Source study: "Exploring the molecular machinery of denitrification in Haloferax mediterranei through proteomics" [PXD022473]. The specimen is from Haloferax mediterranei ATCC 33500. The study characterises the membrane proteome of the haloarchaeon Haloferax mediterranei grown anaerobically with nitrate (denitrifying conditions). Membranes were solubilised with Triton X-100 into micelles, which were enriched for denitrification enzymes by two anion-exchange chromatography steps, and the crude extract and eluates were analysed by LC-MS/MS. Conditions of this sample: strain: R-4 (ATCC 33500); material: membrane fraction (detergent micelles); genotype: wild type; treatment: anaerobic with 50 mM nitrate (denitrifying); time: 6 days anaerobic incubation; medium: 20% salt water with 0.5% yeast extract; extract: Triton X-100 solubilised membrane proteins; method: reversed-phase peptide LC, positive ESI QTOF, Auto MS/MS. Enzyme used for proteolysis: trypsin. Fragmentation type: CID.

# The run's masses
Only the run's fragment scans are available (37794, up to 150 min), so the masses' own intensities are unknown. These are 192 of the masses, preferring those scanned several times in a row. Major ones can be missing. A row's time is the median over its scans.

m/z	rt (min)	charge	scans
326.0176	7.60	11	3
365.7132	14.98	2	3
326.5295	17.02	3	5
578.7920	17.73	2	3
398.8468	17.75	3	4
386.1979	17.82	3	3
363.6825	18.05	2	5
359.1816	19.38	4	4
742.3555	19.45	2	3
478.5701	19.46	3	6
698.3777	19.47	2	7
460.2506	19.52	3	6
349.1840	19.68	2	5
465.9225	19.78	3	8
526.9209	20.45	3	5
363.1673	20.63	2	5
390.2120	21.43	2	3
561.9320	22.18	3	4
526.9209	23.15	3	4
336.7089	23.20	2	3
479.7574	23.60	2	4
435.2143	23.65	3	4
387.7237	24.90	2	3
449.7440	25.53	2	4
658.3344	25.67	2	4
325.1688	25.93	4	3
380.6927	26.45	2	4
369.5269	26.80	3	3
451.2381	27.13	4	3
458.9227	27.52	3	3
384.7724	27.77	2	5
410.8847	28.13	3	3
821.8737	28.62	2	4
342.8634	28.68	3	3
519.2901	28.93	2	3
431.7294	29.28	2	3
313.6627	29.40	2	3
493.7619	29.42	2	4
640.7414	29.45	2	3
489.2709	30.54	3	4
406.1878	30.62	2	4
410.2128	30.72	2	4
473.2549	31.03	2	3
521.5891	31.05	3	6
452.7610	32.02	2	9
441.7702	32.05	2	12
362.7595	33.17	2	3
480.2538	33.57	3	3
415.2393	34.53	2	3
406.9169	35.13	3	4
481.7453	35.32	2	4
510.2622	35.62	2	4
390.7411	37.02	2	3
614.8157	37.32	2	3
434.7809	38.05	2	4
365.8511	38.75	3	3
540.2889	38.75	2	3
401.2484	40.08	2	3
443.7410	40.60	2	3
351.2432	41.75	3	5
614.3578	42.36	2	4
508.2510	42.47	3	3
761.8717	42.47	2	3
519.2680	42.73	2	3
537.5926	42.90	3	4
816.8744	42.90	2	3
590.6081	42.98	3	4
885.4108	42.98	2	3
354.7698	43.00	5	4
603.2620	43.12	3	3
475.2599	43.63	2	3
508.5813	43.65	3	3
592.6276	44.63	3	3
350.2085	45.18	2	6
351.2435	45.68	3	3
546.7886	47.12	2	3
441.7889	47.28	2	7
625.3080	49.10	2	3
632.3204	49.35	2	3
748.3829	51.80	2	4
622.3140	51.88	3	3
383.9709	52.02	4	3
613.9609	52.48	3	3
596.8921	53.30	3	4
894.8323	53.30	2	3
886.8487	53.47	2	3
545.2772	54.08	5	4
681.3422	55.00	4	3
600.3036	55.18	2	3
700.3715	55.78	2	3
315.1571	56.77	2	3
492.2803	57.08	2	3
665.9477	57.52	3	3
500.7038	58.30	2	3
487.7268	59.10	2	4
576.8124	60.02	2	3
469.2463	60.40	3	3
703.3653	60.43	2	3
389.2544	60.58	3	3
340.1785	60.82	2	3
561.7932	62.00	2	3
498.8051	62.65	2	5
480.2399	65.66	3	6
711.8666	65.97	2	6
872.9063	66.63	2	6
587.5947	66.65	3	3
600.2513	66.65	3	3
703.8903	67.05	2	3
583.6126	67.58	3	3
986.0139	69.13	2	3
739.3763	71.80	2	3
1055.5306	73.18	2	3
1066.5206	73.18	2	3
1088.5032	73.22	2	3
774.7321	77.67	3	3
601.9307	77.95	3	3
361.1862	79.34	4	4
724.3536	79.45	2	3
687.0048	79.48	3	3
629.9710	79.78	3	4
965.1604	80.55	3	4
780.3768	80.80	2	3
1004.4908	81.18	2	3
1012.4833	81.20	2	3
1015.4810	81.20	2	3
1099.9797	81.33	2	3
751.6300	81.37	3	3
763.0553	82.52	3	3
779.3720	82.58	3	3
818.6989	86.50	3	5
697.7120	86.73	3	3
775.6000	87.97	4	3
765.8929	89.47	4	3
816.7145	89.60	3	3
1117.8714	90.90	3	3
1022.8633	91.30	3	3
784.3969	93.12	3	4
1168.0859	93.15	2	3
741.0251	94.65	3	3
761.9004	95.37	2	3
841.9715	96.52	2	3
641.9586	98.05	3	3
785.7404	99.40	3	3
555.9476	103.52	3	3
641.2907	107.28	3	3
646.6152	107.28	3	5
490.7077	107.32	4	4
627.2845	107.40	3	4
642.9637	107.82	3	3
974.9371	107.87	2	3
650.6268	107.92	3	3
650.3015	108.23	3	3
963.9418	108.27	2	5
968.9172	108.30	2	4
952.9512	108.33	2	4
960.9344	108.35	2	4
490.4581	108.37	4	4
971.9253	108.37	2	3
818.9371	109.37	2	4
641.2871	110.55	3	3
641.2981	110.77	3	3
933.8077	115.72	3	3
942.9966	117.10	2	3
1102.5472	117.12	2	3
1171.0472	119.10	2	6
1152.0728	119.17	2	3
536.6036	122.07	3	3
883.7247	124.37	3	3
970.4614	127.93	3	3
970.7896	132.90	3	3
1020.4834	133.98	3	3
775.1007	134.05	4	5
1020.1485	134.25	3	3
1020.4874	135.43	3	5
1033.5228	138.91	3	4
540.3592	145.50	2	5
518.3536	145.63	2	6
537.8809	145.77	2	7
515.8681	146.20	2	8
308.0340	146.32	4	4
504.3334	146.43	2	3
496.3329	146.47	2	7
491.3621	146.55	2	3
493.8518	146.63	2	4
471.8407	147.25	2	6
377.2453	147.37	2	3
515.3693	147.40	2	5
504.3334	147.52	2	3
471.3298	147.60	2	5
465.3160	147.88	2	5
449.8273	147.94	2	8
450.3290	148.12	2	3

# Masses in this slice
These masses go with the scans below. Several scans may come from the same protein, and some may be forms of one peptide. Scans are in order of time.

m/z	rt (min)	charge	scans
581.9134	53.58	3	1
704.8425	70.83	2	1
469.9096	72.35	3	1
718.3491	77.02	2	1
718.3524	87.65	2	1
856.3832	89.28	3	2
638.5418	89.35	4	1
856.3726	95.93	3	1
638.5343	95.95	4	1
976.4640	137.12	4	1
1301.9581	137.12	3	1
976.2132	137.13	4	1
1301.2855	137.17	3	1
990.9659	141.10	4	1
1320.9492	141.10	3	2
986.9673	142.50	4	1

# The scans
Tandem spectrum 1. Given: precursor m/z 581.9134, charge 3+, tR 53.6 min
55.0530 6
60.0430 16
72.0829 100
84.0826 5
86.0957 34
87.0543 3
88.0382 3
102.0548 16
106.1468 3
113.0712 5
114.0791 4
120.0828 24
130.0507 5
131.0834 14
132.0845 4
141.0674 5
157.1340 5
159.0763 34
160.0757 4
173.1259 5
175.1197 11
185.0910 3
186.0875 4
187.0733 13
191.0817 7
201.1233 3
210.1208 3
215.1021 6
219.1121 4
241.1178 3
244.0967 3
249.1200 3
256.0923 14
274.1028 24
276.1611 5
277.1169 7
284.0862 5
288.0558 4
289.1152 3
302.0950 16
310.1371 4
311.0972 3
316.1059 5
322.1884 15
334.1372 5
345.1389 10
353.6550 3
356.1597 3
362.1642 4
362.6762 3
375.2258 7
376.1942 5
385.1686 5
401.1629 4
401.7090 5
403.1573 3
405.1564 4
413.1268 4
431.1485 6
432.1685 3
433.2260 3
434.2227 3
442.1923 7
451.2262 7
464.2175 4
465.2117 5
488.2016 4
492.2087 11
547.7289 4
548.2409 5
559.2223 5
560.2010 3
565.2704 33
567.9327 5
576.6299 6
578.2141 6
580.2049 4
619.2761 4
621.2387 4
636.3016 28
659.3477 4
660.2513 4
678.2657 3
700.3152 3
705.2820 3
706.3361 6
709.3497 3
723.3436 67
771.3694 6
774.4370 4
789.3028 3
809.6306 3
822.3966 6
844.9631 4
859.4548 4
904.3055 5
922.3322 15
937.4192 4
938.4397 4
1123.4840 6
Matched peaks: 60.0430 [Imm-S], 72.0829 [Imm-V], 87.0543 [Imm-N], 88.0382 [Imm-D], 102.0548 [Imm-E], 120.0828 [Imm-F], 131.0834 [a2], 141.0674 [b2-H2O], 159.0763 [b2], 175.1197 [y1], 186.0875 [int. AN], 215.1021 [int. DV], 219.1121 [int. AF], 249.1200 [int. FE-CO], 256.0923 [b3-H2O], 274.1028 [b3], 277.1169 [int. FE], 284.0862 [int. GED-H2O], 302.0950 [int. GED], 322.1884 [y2], 334.1372 [int. DAF], 345.1389 [b4], 353.6550 [y6-NH3++], 401.1629 [int. GEDV], 433.2260 [y3-H2O], 451.2262 [y3], 492.2087 [b5], 548.2409 [y4-NH3], 565.2704 [y4], 619.2761 [y5-NH3], 636.3016 [y5], 660.2513 [b7-H2O], 678.2657 [b7], 700.3152 [y12++], 723.3436 [y6], 789.3028 [b8-H2O], 822.3966 [y7], 922.3322 [b9], 937.4192 [y8], 1123.4840 [y10]
Top candidate: ASDAFEGEDVSANEFR
Confidence in the match: 0.90
Source protein: Poly(3-hydroxyalkanoate) polymerase subunit PhaE (phaE, I3R9Z3)

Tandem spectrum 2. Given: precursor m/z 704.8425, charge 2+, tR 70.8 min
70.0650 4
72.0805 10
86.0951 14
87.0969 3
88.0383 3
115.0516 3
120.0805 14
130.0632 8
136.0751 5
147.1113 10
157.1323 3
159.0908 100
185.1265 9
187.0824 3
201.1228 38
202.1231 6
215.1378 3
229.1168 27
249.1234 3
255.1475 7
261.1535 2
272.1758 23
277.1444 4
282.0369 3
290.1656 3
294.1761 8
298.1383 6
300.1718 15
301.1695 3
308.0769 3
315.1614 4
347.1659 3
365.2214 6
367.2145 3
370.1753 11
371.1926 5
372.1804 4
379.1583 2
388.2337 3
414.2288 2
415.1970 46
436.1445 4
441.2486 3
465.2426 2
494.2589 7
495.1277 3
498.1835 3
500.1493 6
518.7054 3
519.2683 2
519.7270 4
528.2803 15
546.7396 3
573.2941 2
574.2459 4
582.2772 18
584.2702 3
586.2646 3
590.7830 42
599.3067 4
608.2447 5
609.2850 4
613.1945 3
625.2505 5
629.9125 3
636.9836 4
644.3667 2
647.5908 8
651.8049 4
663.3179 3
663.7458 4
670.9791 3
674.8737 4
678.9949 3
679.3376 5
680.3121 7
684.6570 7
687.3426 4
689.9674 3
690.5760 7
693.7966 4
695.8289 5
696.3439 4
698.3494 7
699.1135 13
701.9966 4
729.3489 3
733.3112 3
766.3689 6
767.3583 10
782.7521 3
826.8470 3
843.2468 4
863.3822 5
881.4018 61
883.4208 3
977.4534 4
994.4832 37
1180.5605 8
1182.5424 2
Matched peaks: 86.0951 [Imm-L/I], 87.0969 [Imm-L/I 13C], 88.0383 [a1], 120.0805 [Imm-F], 147.1113 [y1], 159.0908 [Imm-W], 201.1228 [a2], 229.1168 [b2], 272.1758 [int. IW-CO], 294.1761 [y2], 300.1718 [int. IW], 365.2214 [y3], 415.1970 [b3], 494.2589 [y4], 528.2803 [b4], 582.2772 [y10-NH3++], 590.7830 [y10++], 609.2850 [y5], 680.3121 [y6], 695.8289 [p-H2O++], 729.3489 [b6], 767.3583 [y7], 863.3822 [y8-H2O], 881.4018 [y8], 977.4534 [y9-NH3], 994.4832 [y9], 1180.5605 [y10]
Top candidate: DIWLNSAN(+0.98)EAFK
Confidence in the match: 0.95
Source protein: Poly(3-hydroxyalkanoate) polymerase subunit PhaE (phaE, I3R9Z3)

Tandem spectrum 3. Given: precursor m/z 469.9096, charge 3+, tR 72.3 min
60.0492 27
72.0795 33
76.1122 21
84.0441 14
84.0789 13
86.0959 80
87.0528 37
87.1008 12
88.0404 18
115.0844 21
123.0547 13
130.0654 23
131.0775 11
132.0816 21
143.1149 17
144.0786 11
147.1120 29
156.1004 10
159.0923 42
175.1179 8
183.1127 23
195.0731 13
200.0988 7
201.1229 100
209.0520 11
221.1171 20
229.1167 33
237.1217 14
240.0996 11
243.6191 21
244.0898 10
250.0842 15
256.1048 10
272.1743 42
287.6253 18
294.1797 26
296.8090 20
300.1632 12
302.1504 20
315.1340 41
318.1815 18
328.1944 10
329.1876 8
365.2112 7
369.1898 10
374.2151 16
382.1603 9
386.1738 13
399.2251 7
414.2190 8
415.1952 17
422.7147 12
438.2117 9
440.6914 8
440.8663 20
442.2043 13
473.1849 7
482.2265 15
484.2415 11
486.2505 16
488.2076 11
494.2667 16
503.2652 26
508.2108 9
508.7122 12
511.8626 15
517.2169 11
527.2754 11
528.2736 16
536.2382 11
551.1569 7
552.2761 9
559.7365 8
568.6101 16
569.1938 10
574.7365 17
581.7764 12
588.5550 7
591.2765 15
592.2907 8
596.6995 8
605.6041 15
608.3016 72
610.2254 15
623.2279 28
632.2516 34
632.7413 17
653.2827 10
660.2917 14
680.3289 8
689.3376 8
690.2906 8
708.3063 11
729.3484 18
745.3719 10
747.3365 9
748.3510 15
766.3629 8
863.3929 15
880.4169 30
Compared with scan 2, this peptide measures about 0.96 Da lighter. Shared peaks include scan 2's b2, b3, b4, b6, y1, y2, y3 and y4.
Matched peaks: 84.0441 [Imm-E-H2O], 84.0789 [Imm-K-NH3], 86.0959 [Imm-L/I], 87.1008 [Imm-L/I 13C], 88.0404 [a1], 147.1120 [y1], 159.0923 [Imm-W], 183.1127 [y3++], 201.1229 [a2], 229.1167 [b2], 294.1797 [y2], 365.2112 [y3], 415.1952 [b3], 494.2667 [y4], 528.2736 [b4], 581.7764 [y10-NH3++], 591.2765 [y5-NH3], 608.3016 [y5], 729.3484 [b6], 748.3510 [y7-H2O], 766.3629 [y7], 863.3929 [y8-NH3], 880.4169 [y8]
Top candidate: DIWLNSANEAFK
Confidence in the match: 0.90
Source protein: Poly(3-hydroxyalkanoate) polymerase subunit PhaE (phaE, I3R9Z3)

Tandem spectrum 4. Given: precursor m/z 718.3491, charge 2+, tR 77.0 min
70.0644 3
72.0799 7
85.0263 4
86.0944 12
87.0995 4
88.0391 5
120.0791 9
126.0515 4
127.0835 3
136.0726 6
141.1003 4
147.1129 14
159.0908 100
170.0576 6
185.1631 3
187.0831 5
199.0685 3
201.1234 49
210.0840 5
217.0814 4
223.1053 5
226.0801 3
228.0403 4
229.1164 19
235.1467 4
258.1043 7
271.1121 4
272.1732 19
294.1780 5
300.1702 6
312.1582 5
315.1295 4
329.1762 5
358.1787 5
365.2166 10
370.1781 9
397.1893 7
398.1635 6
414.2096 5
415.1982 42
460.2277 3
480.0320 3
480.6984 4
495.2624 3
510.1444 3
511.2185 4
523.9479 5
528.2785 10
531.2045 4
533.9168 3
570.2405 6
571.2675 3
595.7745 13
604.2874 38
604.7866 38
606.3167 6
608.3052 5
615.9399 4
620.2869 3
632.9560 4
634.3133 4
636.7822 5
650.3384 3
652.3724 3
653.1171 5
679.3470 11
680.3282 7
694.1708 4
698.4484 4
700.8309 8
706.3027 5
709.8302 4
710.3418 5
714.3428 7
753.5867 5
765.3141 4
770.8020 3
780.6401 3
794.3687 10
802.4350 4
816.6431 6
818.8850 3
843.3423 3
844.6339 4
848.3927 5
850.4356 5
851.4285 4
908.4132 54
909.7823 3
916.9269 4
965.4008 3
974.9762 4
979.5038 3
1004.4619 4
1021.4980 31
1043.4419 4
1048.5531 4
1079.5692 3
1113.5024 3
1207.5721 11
Against scan 3, this peptide measures about 27.98 Da heavier. The peaks in common include scan 3's b2, b3, b4, y1, y2, y3 and y5. Moved by the same mass: scan 3's y8 to 908.4132.
Matched peaks: 86.0944 [Imm-L/I], 88.0391 [a1], 120.0791 [Imm-F], 147.1129 [y1], 159.0908 [Imm-W], 201.1234 [a2], 229.1164 [b2], 294.1780 [y2], 300.1702 [int. IW], 315.1295 [int. ANE], 365.2166 [y3], 397.1893 [b3-H2O], 415.1982 [b3], 528.2785 [b4], 595.7745 [y10-NH3++], 604.2874 [y10++], 604.7866 [y10++ 13C], 608.3052 [y5], 679.3470 [y6], 709.8302 [p-NH3++], 794.3687 [y7], 908.4132 [y8], 1004.4619 [y9-NH3], 1021.4980 [y9], 1207.5721 [y10]
Top candidate: DIWLNS(+27.99)ANEAFK
Confidence in the match: 0.90
Source protein: Poly(3-hydroxyalkanoate) polymerase subunit PhaE (phaE, I3R9Z3)

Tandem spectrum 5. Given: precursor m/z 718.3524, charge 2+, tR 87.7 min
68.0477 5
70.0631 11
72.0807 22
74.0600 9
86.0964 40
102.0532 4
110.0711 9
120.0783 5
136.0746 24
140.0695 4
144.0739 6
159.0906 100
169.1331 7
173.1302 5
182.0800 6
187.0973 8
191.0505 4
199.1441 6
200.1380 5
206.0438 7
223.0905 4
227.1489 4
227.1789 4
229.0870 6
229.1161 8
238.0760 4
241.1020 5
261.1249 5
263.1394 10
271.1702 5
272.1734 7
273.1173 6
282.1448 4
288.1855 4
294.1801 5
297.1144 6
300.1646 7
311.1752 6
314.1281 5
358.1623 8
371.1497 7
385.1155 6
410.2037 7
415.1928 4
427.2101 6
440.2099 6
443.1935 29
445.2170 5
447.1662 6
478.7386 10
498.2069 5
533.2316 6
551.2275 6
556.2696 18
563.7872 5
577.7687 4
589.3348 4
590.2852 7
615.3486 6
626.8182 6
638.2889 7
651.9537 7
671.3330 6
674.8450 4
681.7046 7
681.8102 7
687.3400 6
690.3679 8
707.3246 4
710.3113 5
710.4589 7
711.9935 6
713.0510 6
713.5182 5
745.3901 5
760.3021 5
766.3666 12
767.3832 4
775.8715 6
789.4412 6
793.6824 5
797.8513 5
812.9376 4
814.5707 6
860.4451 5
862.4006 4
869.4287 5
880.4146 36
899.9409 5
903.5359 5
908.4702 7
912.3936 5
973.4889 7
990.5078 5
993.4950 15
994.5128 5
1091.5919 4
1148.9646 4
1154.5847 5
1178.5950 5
Matched peaks: 86.0964 [Imm-L/I], 102.0532 [Imm-E], 120.0783 [Imm-F], 159.0906 [Imm-W], 229.1161 [a2], 273.1173 [int. NSA], 294.1801 [y2], 415.1928 [a3], 443.1935 [b3], 556.2696 [b4], 590.2852 [y10++], 766.3666 [y7], 862.4006 [y8-H2O], 880.4146 [y8], 993.4950 [y9]
Top candidate: (+27.99)-DIWLNSANEAFK
Confidence in the match: 0.35
Source protein: Poly(3-hydroxyalkanoate) polymerase subunit PhaE (phaE, I3R9Z3), if the peptide is right

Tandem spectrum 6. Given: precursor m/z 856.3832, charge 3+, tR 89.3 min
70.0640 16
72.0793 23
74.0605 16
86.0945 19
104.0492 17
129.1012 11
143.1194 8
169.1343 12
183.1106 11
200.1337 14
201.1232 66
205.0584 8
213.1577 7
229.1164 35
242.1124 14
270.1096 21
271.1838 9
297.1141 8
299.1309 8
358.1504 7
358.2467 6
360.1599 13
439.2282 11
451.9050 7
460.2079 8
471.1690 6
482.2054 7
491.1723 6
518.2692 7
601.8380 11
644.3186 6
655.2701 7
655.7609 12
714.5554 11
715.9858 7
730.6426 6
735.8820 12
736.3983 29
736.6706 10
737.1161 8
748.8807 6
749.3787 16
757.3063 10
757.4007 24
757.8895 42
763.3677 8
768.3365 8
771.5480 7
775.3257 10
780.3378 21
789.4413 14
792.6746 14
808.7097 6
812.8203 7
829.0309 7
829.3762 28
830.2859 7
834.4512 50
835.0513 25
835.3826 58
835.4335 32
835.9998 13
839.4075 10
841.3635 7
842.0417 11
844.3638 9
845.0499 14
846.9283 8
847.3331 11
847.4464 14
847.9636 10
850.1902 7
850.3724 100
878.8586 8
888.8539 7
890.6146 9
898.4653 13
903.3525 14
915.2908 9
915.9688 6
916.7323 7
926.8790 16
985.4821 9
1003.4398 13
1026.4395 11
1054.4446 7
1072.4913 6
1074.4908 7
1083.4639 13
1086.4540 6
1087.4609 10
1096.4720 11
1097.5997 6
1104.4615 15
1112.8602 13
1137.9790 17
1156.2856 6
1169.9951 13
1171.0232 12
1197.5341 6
Matched peaks: no ion series assigned
Top candidate: no reliable match

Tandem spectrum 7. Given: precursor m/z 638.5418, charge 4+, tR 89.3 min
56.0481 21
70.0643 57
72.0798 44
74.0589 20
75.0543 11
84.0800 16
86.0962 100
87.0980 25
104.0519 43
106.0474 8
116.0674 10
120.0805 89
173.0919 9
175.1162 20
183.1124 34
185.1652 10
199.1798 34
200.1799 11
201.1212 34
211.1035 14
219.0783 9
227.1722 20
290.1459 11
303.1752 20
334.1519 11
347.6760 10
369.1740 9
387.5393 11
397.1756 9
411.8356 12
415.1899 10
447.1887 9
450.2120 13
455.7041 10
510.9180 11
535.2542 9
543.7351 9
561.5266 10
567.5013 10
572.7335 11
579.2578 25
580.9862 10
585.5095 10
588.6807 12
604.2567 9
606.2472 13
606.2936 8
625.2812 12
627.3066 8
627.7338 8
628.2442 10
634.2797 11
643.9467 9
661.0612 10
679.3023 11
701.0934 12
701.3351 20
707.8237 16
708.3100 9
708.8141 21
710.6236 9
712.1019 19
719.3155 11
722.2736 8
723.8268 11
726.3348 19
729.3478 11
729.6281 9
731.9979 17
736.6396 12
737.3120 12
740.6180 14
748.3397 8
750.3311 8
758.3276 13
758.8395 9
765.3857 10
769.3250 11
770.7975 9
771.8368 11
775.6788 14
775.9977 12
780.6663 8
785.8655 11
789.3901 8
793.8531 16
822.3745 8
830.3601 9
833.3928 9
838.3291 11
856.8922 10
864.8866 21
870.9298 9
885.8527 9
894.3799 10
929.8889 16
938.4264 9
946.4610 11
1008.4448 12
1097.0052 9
Matched peaks: 72.0798 [Imm-V], 74.0589 [Imm-T], 86.0962 [Imm-L/I], 104.0519 [Imm-M], 120.0805 [Imm-F], 175.1162 [y1], 201.1212 [a2], 211.1035 [b2-H2O], 290.1459 [int. AFA], 303.1752 [y2], 450.2120 [y3], 579.2578 [y4], 634.2797 [p-NH3++++], 679.3023 [y11++], 707.8237 [y12++], 726.3348 [y13-CH4SO++], 758.3276 [y13++], 793.8531 [y14++], 864.8866 [y16++], 938.4264 [y17++], 1008.4448 [y19-H2O++]
Top candidate: EVMGTSAFAAATGQTVEDALEM(+15.99)QR + a sodium ion in place of a proton (+21.982 Da) (site open)
Confidence in the match: 0.40
Source protein: Poly(3-hydroxyalkanoate) polymerase subunit PhaE (phaE, I3R9Z3), if the peptide is right

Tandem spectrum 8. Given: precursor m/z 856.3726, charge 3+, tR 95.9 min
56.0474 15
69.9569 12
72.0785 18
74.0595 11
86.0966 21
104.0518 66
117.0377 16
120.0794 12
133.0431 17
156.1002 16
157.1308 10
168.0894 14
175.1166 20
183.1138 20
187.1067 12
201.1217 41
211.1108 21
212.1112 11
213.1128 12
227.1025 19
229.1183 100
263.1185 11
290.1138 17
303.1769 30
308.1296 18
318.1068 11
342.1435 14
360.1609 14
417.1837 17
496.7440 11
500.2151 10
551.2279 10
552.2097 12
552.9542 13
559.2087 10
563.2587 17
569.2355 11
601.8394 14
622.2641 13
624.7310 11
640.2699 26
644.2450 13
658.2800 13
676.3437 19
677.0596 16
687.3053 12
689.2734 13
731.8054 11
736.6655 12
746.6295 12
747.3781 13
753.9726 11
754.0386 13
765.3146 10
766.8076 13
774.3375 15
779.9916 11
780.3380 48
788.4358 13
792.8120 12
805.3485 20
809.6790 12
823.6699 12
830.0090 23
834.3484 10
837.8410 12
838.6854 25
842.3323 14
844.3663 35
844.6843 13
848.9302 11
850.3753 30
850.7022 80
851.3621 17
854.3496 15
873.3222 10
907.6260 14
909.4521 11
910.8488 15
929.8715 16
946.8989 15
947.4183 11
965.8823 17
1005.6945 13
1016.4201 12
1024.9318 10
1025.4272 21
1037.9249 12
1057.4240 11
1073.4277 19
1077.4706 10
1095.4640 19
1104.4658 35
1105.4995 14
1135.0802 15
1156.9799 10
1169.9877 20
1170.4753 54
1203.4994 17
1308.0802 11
Matched peaks: no ion series assigned
Top candidate: no confident match

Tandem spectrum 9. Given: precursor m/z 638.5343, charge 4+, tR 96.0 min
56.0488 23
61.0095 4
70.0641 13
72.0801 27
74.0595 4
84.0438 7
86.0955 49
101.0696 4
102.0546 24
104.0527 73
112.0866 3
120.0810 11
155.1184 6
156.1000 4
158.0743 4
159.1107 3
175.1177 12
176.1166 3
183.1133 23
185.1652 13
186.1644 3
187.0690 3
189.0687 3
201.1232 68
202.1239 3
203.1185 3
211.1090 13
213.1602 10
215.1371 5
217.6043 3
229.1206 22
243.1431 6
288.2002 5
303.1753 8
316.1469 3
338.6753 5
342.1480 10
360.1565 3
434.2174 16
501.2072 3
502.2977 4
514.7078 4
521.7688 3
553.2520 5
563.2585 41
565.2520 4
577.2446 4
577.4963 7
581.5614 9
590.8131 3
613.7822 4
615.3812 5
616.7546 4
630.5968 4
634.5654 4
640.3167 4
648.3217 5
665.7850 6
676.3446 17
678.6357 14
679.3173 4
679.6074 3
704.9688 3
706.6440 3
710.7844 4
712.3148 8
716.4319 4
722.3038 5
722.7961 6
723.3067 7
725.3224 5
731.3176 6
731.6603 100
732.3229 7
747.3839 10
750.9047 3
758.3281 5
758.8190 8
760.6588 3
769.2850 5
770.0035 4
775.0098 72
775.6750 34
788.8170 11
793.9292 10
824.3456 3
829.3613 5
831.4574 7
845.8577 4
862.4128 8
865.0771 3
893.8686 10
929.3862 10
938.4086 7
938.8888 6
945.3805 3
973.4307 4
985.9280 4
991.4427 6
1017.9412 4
Matched peaks: 72.0801 [Imm-V], 74.0595 [Imm-T], 84.0438 [Imm-E-H2O], 86.0955 [Imm-L/I], 101.0696 [Imm-Q], 102.0546 [a1], 104.0527 [Imm-M], 112.0866 [Imm-R-NH3], 120.0810 [Imm-F], 175.1177 [y1], 187.0690 [int. DA], 189.0687 [int. MG], 201.1232 [a2], 202.1239 [a2 13C], 211.1090 [b2-H2O], 229.1206 [b2], 303.1753 [y2], 338.6753 [y5++], 342.1480 [b3-H2O], 360.1565 [b3], 434.2174 [y3], 563.2585 [y4], 676.3446 [y5], 747.3839 [y6], 758.3281 [y13++], 829.3613 [y15++], 862.4128 [y7], 938.4086 [y17++]
Top candidate: EVMGTSAFAAATGQTVEDALEMQR plus a calcium ion in place of two protons (+37.947 Da), site not determined
Confidence in the match: 0.90
Source protein: Poly(3-hydroxyalkanoate) polymerase subunit PhaE (phaE, I3R9Z3)

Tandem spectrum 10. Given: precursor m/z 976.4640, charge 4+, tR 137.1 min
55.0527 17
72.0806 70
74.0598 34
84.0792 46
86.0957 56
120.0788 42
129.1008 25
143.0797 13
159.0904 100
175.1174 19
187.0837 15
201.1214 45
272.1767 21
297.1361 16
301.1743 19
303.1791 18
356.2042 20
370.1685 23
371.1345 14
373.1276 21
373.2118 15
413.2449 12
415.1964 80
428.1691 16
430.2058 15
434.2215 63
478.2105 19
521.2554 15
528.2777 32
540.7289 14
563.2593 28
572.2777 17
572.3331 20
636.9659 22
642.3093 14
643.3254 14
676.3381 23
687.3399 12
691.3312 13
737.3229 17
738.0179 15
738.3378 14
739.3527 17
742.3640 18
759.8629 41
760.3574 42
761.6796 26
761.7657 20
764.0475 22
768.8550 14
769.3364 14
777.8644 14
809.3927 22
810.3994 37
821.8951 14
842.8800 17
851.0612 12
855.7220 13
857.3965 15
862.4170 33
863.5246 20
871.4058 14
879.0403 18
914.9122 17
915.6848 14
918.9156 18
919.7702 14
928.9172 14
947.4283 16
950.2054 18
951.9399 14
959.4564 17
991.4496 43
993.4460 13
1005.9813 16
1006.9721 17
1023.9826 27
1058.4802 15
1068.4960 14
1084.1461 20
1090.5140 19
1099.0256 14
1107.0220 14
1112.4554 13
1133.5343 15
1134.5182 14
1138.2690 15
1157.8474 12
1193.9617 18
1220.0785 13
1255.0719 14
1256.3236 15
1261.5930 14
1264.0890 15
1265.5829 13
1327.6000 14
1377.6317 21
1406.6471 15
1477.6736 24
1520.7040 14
Matched peaks: 72.0806 [Imm-V], 74.0598 [Imm-T], 84.0792 [Imm-K-NH3], 86.0957 [Imm-L/I], 120.0788 [Imm-F], 143.0797 [int. AA], 159.0904 [Imm-W], 175.1174 [y1], 201.1214 [a2], 303.1791 [y2], 415.1964 [b3], 434.2215 [y3], 528.2777 [b4], 563.2593 [y4], 676.3381 [y5], 739.3527 [y13++], 759.8629 [b13++], 809.3927 [b14++], 810.3994 [y15++], 862.4170 [y7], 991.4496 [y8], 1023.9826 [b19-H2O++], 1058.4802 [y30+++], 1068.4960 [y21-H2O++], 1090.5140 [y9], 1133.5343 [b21-NH3++], 1134.5182 [y22-NH3++], 1255.0719 [b24-NH3++], 1261.5930 [b11], 1406.6471 [b27++], 1477.6736 [y13], 1520.7040 [b29++]
Top candidate: DIWLNSANEAFKEVMGTSAFAAATGQTVEDALEMQR selected as M+1
Confidence in the match: 0.40
Alternatives: DIWLNSANEAFKEVMGTSAFAAATGQ(+0.98)TVEDALEMQR (0.20); DIWLNSAN(+0.98)EAFKEVMGTSAFAAATGQTVEDALEMQR (0.15); DIWLN(+0.98)SANEAFKEVMGTSAFAAATGQTVEDALEMQR (0.10)
Source protein: Poly(3-hydroxyalkanoate) polymerase subunit PhaE (phaE, I3R9Z3)

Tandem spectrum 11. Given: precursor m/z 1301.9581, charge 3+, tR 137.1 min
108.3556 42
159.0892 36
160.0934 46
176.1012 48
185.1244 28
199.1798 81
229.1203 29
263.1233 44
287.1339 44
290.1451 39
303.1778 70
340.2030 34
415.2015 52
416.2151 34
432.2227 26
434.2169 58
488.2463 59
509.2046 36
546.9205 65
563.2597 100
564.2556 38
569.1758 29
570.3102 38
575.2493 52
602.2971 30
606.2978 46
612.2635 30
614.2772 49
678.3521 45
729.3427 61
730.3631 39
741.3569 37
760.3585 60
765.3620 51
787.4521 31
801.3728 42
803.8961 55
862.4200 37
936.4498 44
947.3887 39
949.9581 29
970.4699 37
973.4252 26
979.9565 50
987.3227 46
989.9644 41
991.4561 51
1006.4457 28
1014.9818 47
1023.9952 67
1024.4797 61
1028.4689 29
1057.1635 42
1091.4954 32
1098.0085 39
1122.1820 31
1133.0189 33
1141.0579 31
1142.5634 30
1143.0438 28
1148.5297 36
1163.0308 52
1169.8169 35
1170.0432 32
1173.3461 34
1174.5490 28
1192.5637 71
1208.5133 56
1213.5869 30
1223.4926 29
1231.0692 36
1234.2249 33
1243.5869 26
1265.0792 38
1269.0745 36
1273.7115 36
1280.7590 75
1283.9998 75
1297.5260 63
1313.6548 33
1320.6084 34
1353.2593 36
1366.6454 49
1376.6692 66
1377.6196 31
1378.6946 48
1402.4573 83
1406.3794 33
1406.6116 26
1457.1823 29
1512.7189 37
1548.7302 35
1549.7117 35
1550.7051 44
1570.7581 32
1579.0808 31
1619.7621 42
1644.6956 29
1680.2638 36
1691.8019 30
Matched peaks: 159.0892 [Imm-W], 229.1203 [b2], 287.1339 [int. TGQ], 303.1778 [y2], 415.2015 [b3], 434.2169 [y3], 563.2597 [y4], 729.3427 [b6], 730.3631 [y6-NH3], 801.3728 [y15-H2O++], 862.4200 [y7], 973.4252 [y8-H2O], 989.9644 [y19-NH3++], 991.4561 [y8], 1023.9952 [b19-H2O++], 1024.4797 [b19-NH3++], 1098.0085 [b20-NH3++], 1133.0189 [b21-H2O++], 1143.0438 [y22++], 1174.5490 [y10-NH3], 1192.5637 [y23++], 1243.5869 [b11-H2O], 1376.6692 [y12], 1548.7302 [y14], 1619.7621 [y15]
Top candidate: DIWLNSANEAFKEVMGTSAFAAATGQTVEDALEMQR selected as M+2
Confidence in the match: 0.45
Alternatives: DIWLN(+0.98)SANEAFKEVMGTSAFAAATGQTVEDALEMQR selected as M+1 (0.30); DIWLNSAN(+0.98)EAFKEVMGTSAFAAATGQTVEDALEMQR selected as M+1 (0.10)
Source protein: Poly(3-hydroxyalkanoate) polymerase subunit PhaE (phaE, I3R9Z3)

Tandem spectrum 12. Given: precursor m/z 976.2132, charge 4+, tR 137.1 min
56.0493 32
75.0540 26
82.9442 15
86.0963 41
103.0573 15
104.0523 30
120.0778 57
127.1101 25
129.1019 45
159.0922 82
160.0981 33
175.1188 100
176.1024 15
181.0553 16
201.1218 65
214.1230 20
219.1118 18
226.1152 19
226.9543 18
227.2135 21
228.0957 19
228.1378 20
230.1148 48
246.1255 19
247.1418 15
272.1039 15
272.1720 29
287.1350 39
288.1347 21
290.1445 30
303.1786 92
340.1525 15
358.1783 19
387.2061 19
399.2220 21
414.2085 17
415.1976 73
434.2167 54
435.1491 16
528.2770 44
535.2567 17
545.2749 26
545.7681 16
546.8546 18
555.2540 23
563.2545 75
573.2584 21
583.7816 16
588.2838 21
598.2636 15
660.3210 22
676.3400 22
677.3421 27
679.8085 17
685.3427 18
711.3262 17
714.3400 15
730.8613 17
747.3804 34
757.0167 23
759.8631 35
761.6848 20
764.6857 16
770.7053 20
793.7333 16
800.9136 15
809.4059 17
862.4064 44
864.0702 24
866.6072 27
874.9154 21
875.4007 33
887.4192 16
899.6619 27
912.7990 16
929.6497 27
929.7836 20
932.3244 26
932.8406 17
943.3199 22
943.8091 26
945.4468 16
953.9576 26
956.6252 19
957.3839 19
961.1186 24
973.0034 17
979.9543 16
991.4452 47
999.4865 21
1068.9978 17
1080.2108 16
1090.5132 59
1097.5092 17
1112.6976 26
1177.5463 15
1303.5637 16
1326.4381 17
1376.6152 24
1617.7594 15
Against scan 9, this peptide measures about 1350.72 Da heavier. Shared peaks include scan 9's y1, y2, y3, y4, y5, y6 and y7.
Matched peaks: 86.0963 [Imm-L/I], 104.0523 [Imm-M], 159.0922 [Imm-W], 175.1188 [y1], 201.1218 [a2], 219.1118 [int. AF], 230.1148 [int. QT], 287.1350 [int. TGQ], 288.1347 [int. VMG], 303.1786 [y2], 387.2061 [a3], 415.1976 [b3], 434.2167 [y3], 528.2770 [b4], 545.7681 [y9++], 563.2545 [y4], 660.3210 [y11++], 676.3400 [y5], 679.8085 [y12-H2O++], 747.3804 [y6], 759.8631 [b13++], 809.4059 [b14++], 862.4064 [y7], 874.9154 [b15++], 945.4468 [b17-NH3++], 953.9576 [b17++], 991.4452 [y8], 1068.9978 [y21-NH3++], 1090.5132 [y9], 1097.5092 [b10-NH3], 1177.5463 [b22++], 1617.7594 [b14]
Top candidate: DIWLNSANEAFKEVMGTSAFAAATGQTVEDALEMQR
Confidence in the match: 0.90
Source protein: Poly(3-hydroxyalkanoate) polymerase subunit PhaE (phaE, I3R9Z3)

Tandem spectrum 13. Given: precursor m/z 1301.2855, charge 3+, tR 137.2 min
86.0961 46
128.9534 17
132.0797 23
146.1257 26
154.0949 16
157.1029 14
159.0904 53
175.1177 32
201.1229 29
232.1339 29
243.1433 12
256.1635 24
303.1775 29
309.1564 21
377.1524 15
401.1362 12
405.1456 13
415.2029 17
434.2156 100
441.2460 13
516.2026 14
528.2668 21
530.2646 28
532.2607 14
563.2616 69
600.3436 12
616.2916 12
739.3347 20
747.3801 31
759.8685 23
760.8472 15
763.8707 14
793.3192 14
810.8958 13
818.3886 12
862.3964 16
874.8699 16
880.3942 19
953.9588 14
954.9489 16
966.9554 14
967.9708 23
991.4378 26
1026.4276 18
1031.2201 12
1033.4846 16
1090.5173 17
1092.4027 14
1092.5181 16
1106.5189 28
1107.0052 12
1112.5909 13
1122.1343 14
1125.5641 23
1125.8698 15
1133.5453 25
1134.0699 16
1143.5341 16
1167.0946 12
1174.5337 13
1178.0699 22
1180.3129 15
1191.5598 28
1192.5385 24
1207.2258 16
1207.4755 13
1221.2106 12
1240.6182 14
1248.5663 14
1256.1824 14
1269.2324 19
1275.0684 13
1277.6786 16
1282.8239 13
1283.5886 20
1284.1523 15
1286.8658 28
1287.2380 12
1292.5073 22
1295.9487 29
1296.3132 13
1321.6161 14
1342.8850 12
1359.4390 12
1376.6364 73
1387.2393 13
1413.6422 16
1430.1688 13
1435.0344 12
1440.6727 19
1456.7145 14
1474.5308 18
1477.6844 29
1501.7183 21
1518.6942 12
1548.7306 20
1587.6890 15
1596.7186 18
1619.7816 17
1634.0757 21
Same neutral mass as scan 12, at another charge and at about the same time. The peaks in common include that scan's y1, y2, y3, y4, y6, y7, y8 and y9.
Matched peaks: 86.0961 [Imm-L/I], 159.0904 [Imm-W], 175.1177 [y1], 201.1229 [a2], 303.1775 [y2], 415.2029 [b3], 434.2156 [y3], 563.2616 [y4], 747.3801 [y6], 759.8685 [b13++], 862.3964 [y7], 953.9588 [b17++], 954.9489 [y18++], 991.4378 [y8], 1090.5173 [y9], 1106.5189 [b20++], 1133.5453 [b21-NH3++], 1174.5337 [y10-NH3], 1191.5598 [y10], 1248.5663 [y24-NH3++], 1283.5886 [b25-NH3++], 1376.6364 [y12], 1430.1688 [y27++], 1477.6844 [y13], 1501.7183 [b13-NH3], 1518.6942 [b13], 1548.7306 [y14], 1619.7816 [y15]
Top candidate: DIWLNSANEAFKEVMGTSAFAAATGQTVEDALEMQR
Confidence in the match: 0.99
Source protein: Poly(3-hydroxyalkanoate) polymerase subunit PhaE (phaE, I3R9Z3)

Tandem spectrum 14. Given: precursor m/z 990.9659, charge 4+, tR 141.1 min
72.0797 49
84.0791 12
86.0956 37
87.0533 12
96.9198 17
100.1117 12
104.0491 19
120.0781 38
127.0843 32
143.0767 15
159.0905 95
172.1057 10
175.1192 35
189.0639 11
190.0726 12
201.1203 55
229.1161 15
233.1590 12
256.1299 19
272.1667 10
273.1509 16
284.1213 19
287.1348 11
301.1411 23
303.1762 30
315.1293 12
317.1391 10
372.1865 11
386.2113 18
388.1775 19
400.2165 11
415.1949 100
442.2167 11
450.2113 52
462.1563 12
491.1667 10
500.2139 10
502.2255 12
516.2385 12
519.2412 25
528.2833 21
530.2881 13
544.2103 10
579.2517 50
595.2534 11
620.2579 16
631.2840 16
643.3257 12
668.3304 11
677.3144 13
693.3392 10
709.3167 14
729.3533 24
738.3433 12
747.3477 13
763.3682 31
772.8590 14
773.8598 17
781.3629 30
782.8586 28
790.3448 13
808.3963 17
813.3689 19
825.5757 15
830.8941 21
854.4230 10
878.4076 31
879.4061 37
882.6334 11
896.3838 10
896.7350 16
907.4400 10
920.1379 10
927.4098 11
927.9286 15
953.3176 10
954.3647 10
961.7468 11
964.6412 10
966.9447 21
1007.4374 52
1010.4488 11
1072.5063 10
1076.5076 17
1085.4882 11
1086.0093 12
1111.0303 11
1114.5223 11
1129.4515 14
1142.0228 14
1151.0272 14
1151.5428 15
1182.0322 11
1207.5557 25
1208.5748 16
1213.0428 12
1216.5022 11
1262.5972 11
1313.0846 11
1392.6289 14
Matched peaks: no ion series assigned
Top candidate: unknown

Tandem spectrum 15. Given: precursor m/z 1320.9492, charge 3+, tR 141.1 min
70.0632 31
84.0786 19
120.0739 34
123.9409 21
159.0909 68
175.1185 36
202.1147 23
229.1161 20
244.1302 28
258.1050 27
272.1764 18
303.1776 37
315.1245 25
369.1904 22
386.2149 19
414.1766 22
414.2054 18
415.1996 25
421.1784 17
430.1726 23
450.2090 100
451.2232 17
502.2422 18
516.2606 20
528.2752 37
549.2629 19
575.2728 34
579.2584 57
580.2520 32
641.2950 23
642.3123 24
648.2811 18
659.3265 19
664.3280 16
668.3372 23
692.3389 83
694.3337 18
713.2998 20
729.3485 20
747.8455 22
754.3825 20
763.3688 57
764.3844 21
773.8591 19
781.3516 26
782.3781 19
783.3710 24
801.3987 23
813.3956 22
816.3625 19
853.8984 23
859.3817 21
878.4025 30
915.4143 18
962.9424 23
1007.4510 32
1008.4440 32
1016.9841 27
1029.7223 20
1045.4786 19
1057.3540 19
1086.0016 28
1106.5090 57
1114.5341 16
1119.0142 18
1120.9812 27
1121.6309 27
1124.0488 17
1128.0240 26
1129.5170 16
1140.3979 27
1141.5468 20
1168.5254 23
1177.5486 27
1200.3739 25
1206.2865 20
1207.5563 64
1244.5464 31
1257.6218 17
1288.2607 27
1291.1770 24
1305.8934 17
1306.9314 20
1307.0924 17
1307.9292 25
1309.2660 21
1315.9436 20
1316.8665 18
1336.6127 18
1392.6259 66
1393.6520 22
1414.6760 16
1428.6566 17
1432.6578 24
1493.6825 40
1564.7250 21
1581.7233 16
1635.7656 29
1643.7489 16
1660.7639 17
Matched peaks: no ion series assigned
Top candidate: none found

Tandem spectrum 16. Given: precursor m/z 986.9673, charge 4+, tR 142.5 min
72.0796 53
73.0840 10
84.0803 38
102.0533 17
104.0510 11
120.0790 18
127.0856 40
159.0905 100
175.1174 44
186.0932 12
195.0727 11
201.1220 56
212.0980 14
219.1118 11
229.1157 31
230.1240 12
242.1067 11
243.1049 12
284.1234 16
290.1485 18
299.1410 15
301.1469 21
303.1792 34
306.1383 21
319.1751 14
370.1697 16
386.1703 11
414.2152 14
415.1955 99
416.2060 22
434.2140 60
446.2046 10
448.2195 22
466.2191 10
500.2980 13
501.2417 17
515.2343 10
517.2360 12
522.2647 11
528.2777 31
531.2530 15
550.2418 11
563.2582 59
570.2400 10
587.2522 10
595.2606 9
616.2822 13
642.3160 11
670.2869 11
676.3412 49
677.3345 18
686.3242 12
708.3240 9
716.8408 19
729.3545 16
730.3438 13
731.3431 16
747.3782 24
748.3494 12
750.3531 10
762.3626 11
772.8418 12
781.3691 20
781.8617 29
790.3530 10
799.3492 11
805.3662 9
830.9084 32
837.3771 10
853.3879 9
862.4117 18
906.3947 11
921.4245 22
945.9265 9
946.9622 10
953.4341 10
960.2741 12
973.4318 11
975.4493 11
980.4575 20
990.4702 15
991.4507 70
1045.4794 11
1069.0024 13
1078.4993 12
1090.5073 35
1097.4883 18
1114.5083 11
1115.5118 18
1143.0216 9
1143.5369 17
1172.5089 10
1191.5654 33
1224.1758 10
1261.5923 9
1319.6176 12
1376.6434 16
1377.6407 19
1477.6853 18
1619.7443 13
Compared with scan 13, this peptide measures about 43.01 Da heavier. The peaks in common include scan 13's y4, y6, y7, y8, y9, y10, y12 and y13. Moved by the same mass, divided by the ion's charge: scan 13's b13++ to 781.3691, b17++ to 975.4493.
Matched peaks: 72.0796 [Imm-V], 73.0840 [Imm-V 13C], 102.0533 [Imm-E], 104.0510 [Imm-M], 120.0790 [Imm-F], 159.0905 [Imm-W], 175.1174 [y1], 201.1220 [a2], 219.1118 [int. AF], 229.1157 [b2], 290.1485 [int. AFA], 301.1469 [int. K(+43.01)E], 303.1792 [y2], 319.1751 [int. FK(+43.01)], 415.1955 [b3], 416.2060 [y3-H2O], 434.2140 [y3], 448.2195 [int. FK(+43.01)E], 501.2417 [int. WLNS], 528.2777 [b4], 531.2530 [int. K(+43.01)EVM], 563.2582 [y4], 642.3160 [b5], 676.3412 [y5], 708.3240 [b12-NH3++], 716.8408 [b12++], 729.3545 [b6], 730.3438 [y6-NH3], 747.3782 [y6], 772.8418 [b13-NH3++], 781.3691 [b13++], 830.9084 [b14++], 837.3771 [y16-NH3++], 862.4117 [y7], 973.4318 [y8-H2O], 975.4493 [b17++], 991.4507 [y8], 1045.4794 [b19-H2O++], 1069.0024 [y21-NH3++], 1090.5073 [y9], 1097.4883 [b10-NH3], 1114.5083 [b10], 1143.0216 [y22++], 1191.5654 [y10], 1261.5923 [b11], 1319.6176 [y11], 1376.6434 [y12], 1377.6407 [b26++], 1477.6853 [y13], 1619.7443 [y15]
Top candidate: DIWLNSANEAFK(+43.01)EVMGTSAFAAATGQTVEDALEMQR
Confidence in the match: 0.90
Source protein: Poly(3-hydroxyalkanoate) polymerase subunit PhaE (phaE, I3R9Z3)

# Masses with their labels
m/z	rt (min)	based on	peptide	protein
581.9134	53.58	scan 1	ASDAFEGEDVSANEFR	phaE
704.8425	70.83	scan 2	DIWLNSAN(+0.98)EAFK	phaE
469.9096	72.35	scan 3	DIWLNSANEAFK	phaE
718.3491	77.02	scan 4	DIWLNS(+27.99)ANEAFK	phaE
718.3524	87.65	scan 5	(+27.99)-DIWLNSANEAFK (only a guess)	phaE, if the peptide is right
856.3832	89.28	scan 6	no label	-
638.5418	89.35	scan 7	EVMGTSAFAAATGQTVEDALEM(+15.99)QR plus a sodium ion in place of a proton (+21.982 Da), site not determined (only a guess)	phaE, if the peptide is right
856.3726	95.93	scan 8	no label	-
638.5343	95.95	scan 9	EVMGTSAFAAATGQTVEDALEMQR with a calcium ion in place of two protons (+37.947 Da); the site is not settled	phaE
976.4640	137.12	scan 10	DIWLNSANEAFKEVMGTSAFAAATGQTVEDALEMQR selected as M+1 (uncertain)	phaE
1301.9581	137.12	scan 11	DIWLNSANEAFKEVMGTSAFAAATGQTVEDALEMQR selected as M+2 (uncertain)	phaE
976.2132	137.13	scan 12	DIWLNSANEAFKEVMGTSAFAAATGQTVEDALEMQR	phaE
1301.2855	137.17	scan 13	DIWLNSANEAFKEVMGTSAFAAATGQTVEDALEMQR	phaE
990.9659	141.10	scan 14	no label	-
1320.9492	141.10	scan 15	no label	-
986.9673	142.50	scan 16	DIWLNSANEAFK(+43.01)EVMGTSAFAAATGQTVEDALEMQR	phaE

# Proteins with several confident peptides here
- Scans 1, 2, 3, 4, 9, 10, 11, 12, 13 and 16: 4 peptides of Poly(3-hydroxyalkanoate) polymerase subunit PhaE (phaE, I3R9Z3). These scans cover residues 78-129 of its 182 residues. Scans 5 and 7 may belong here too.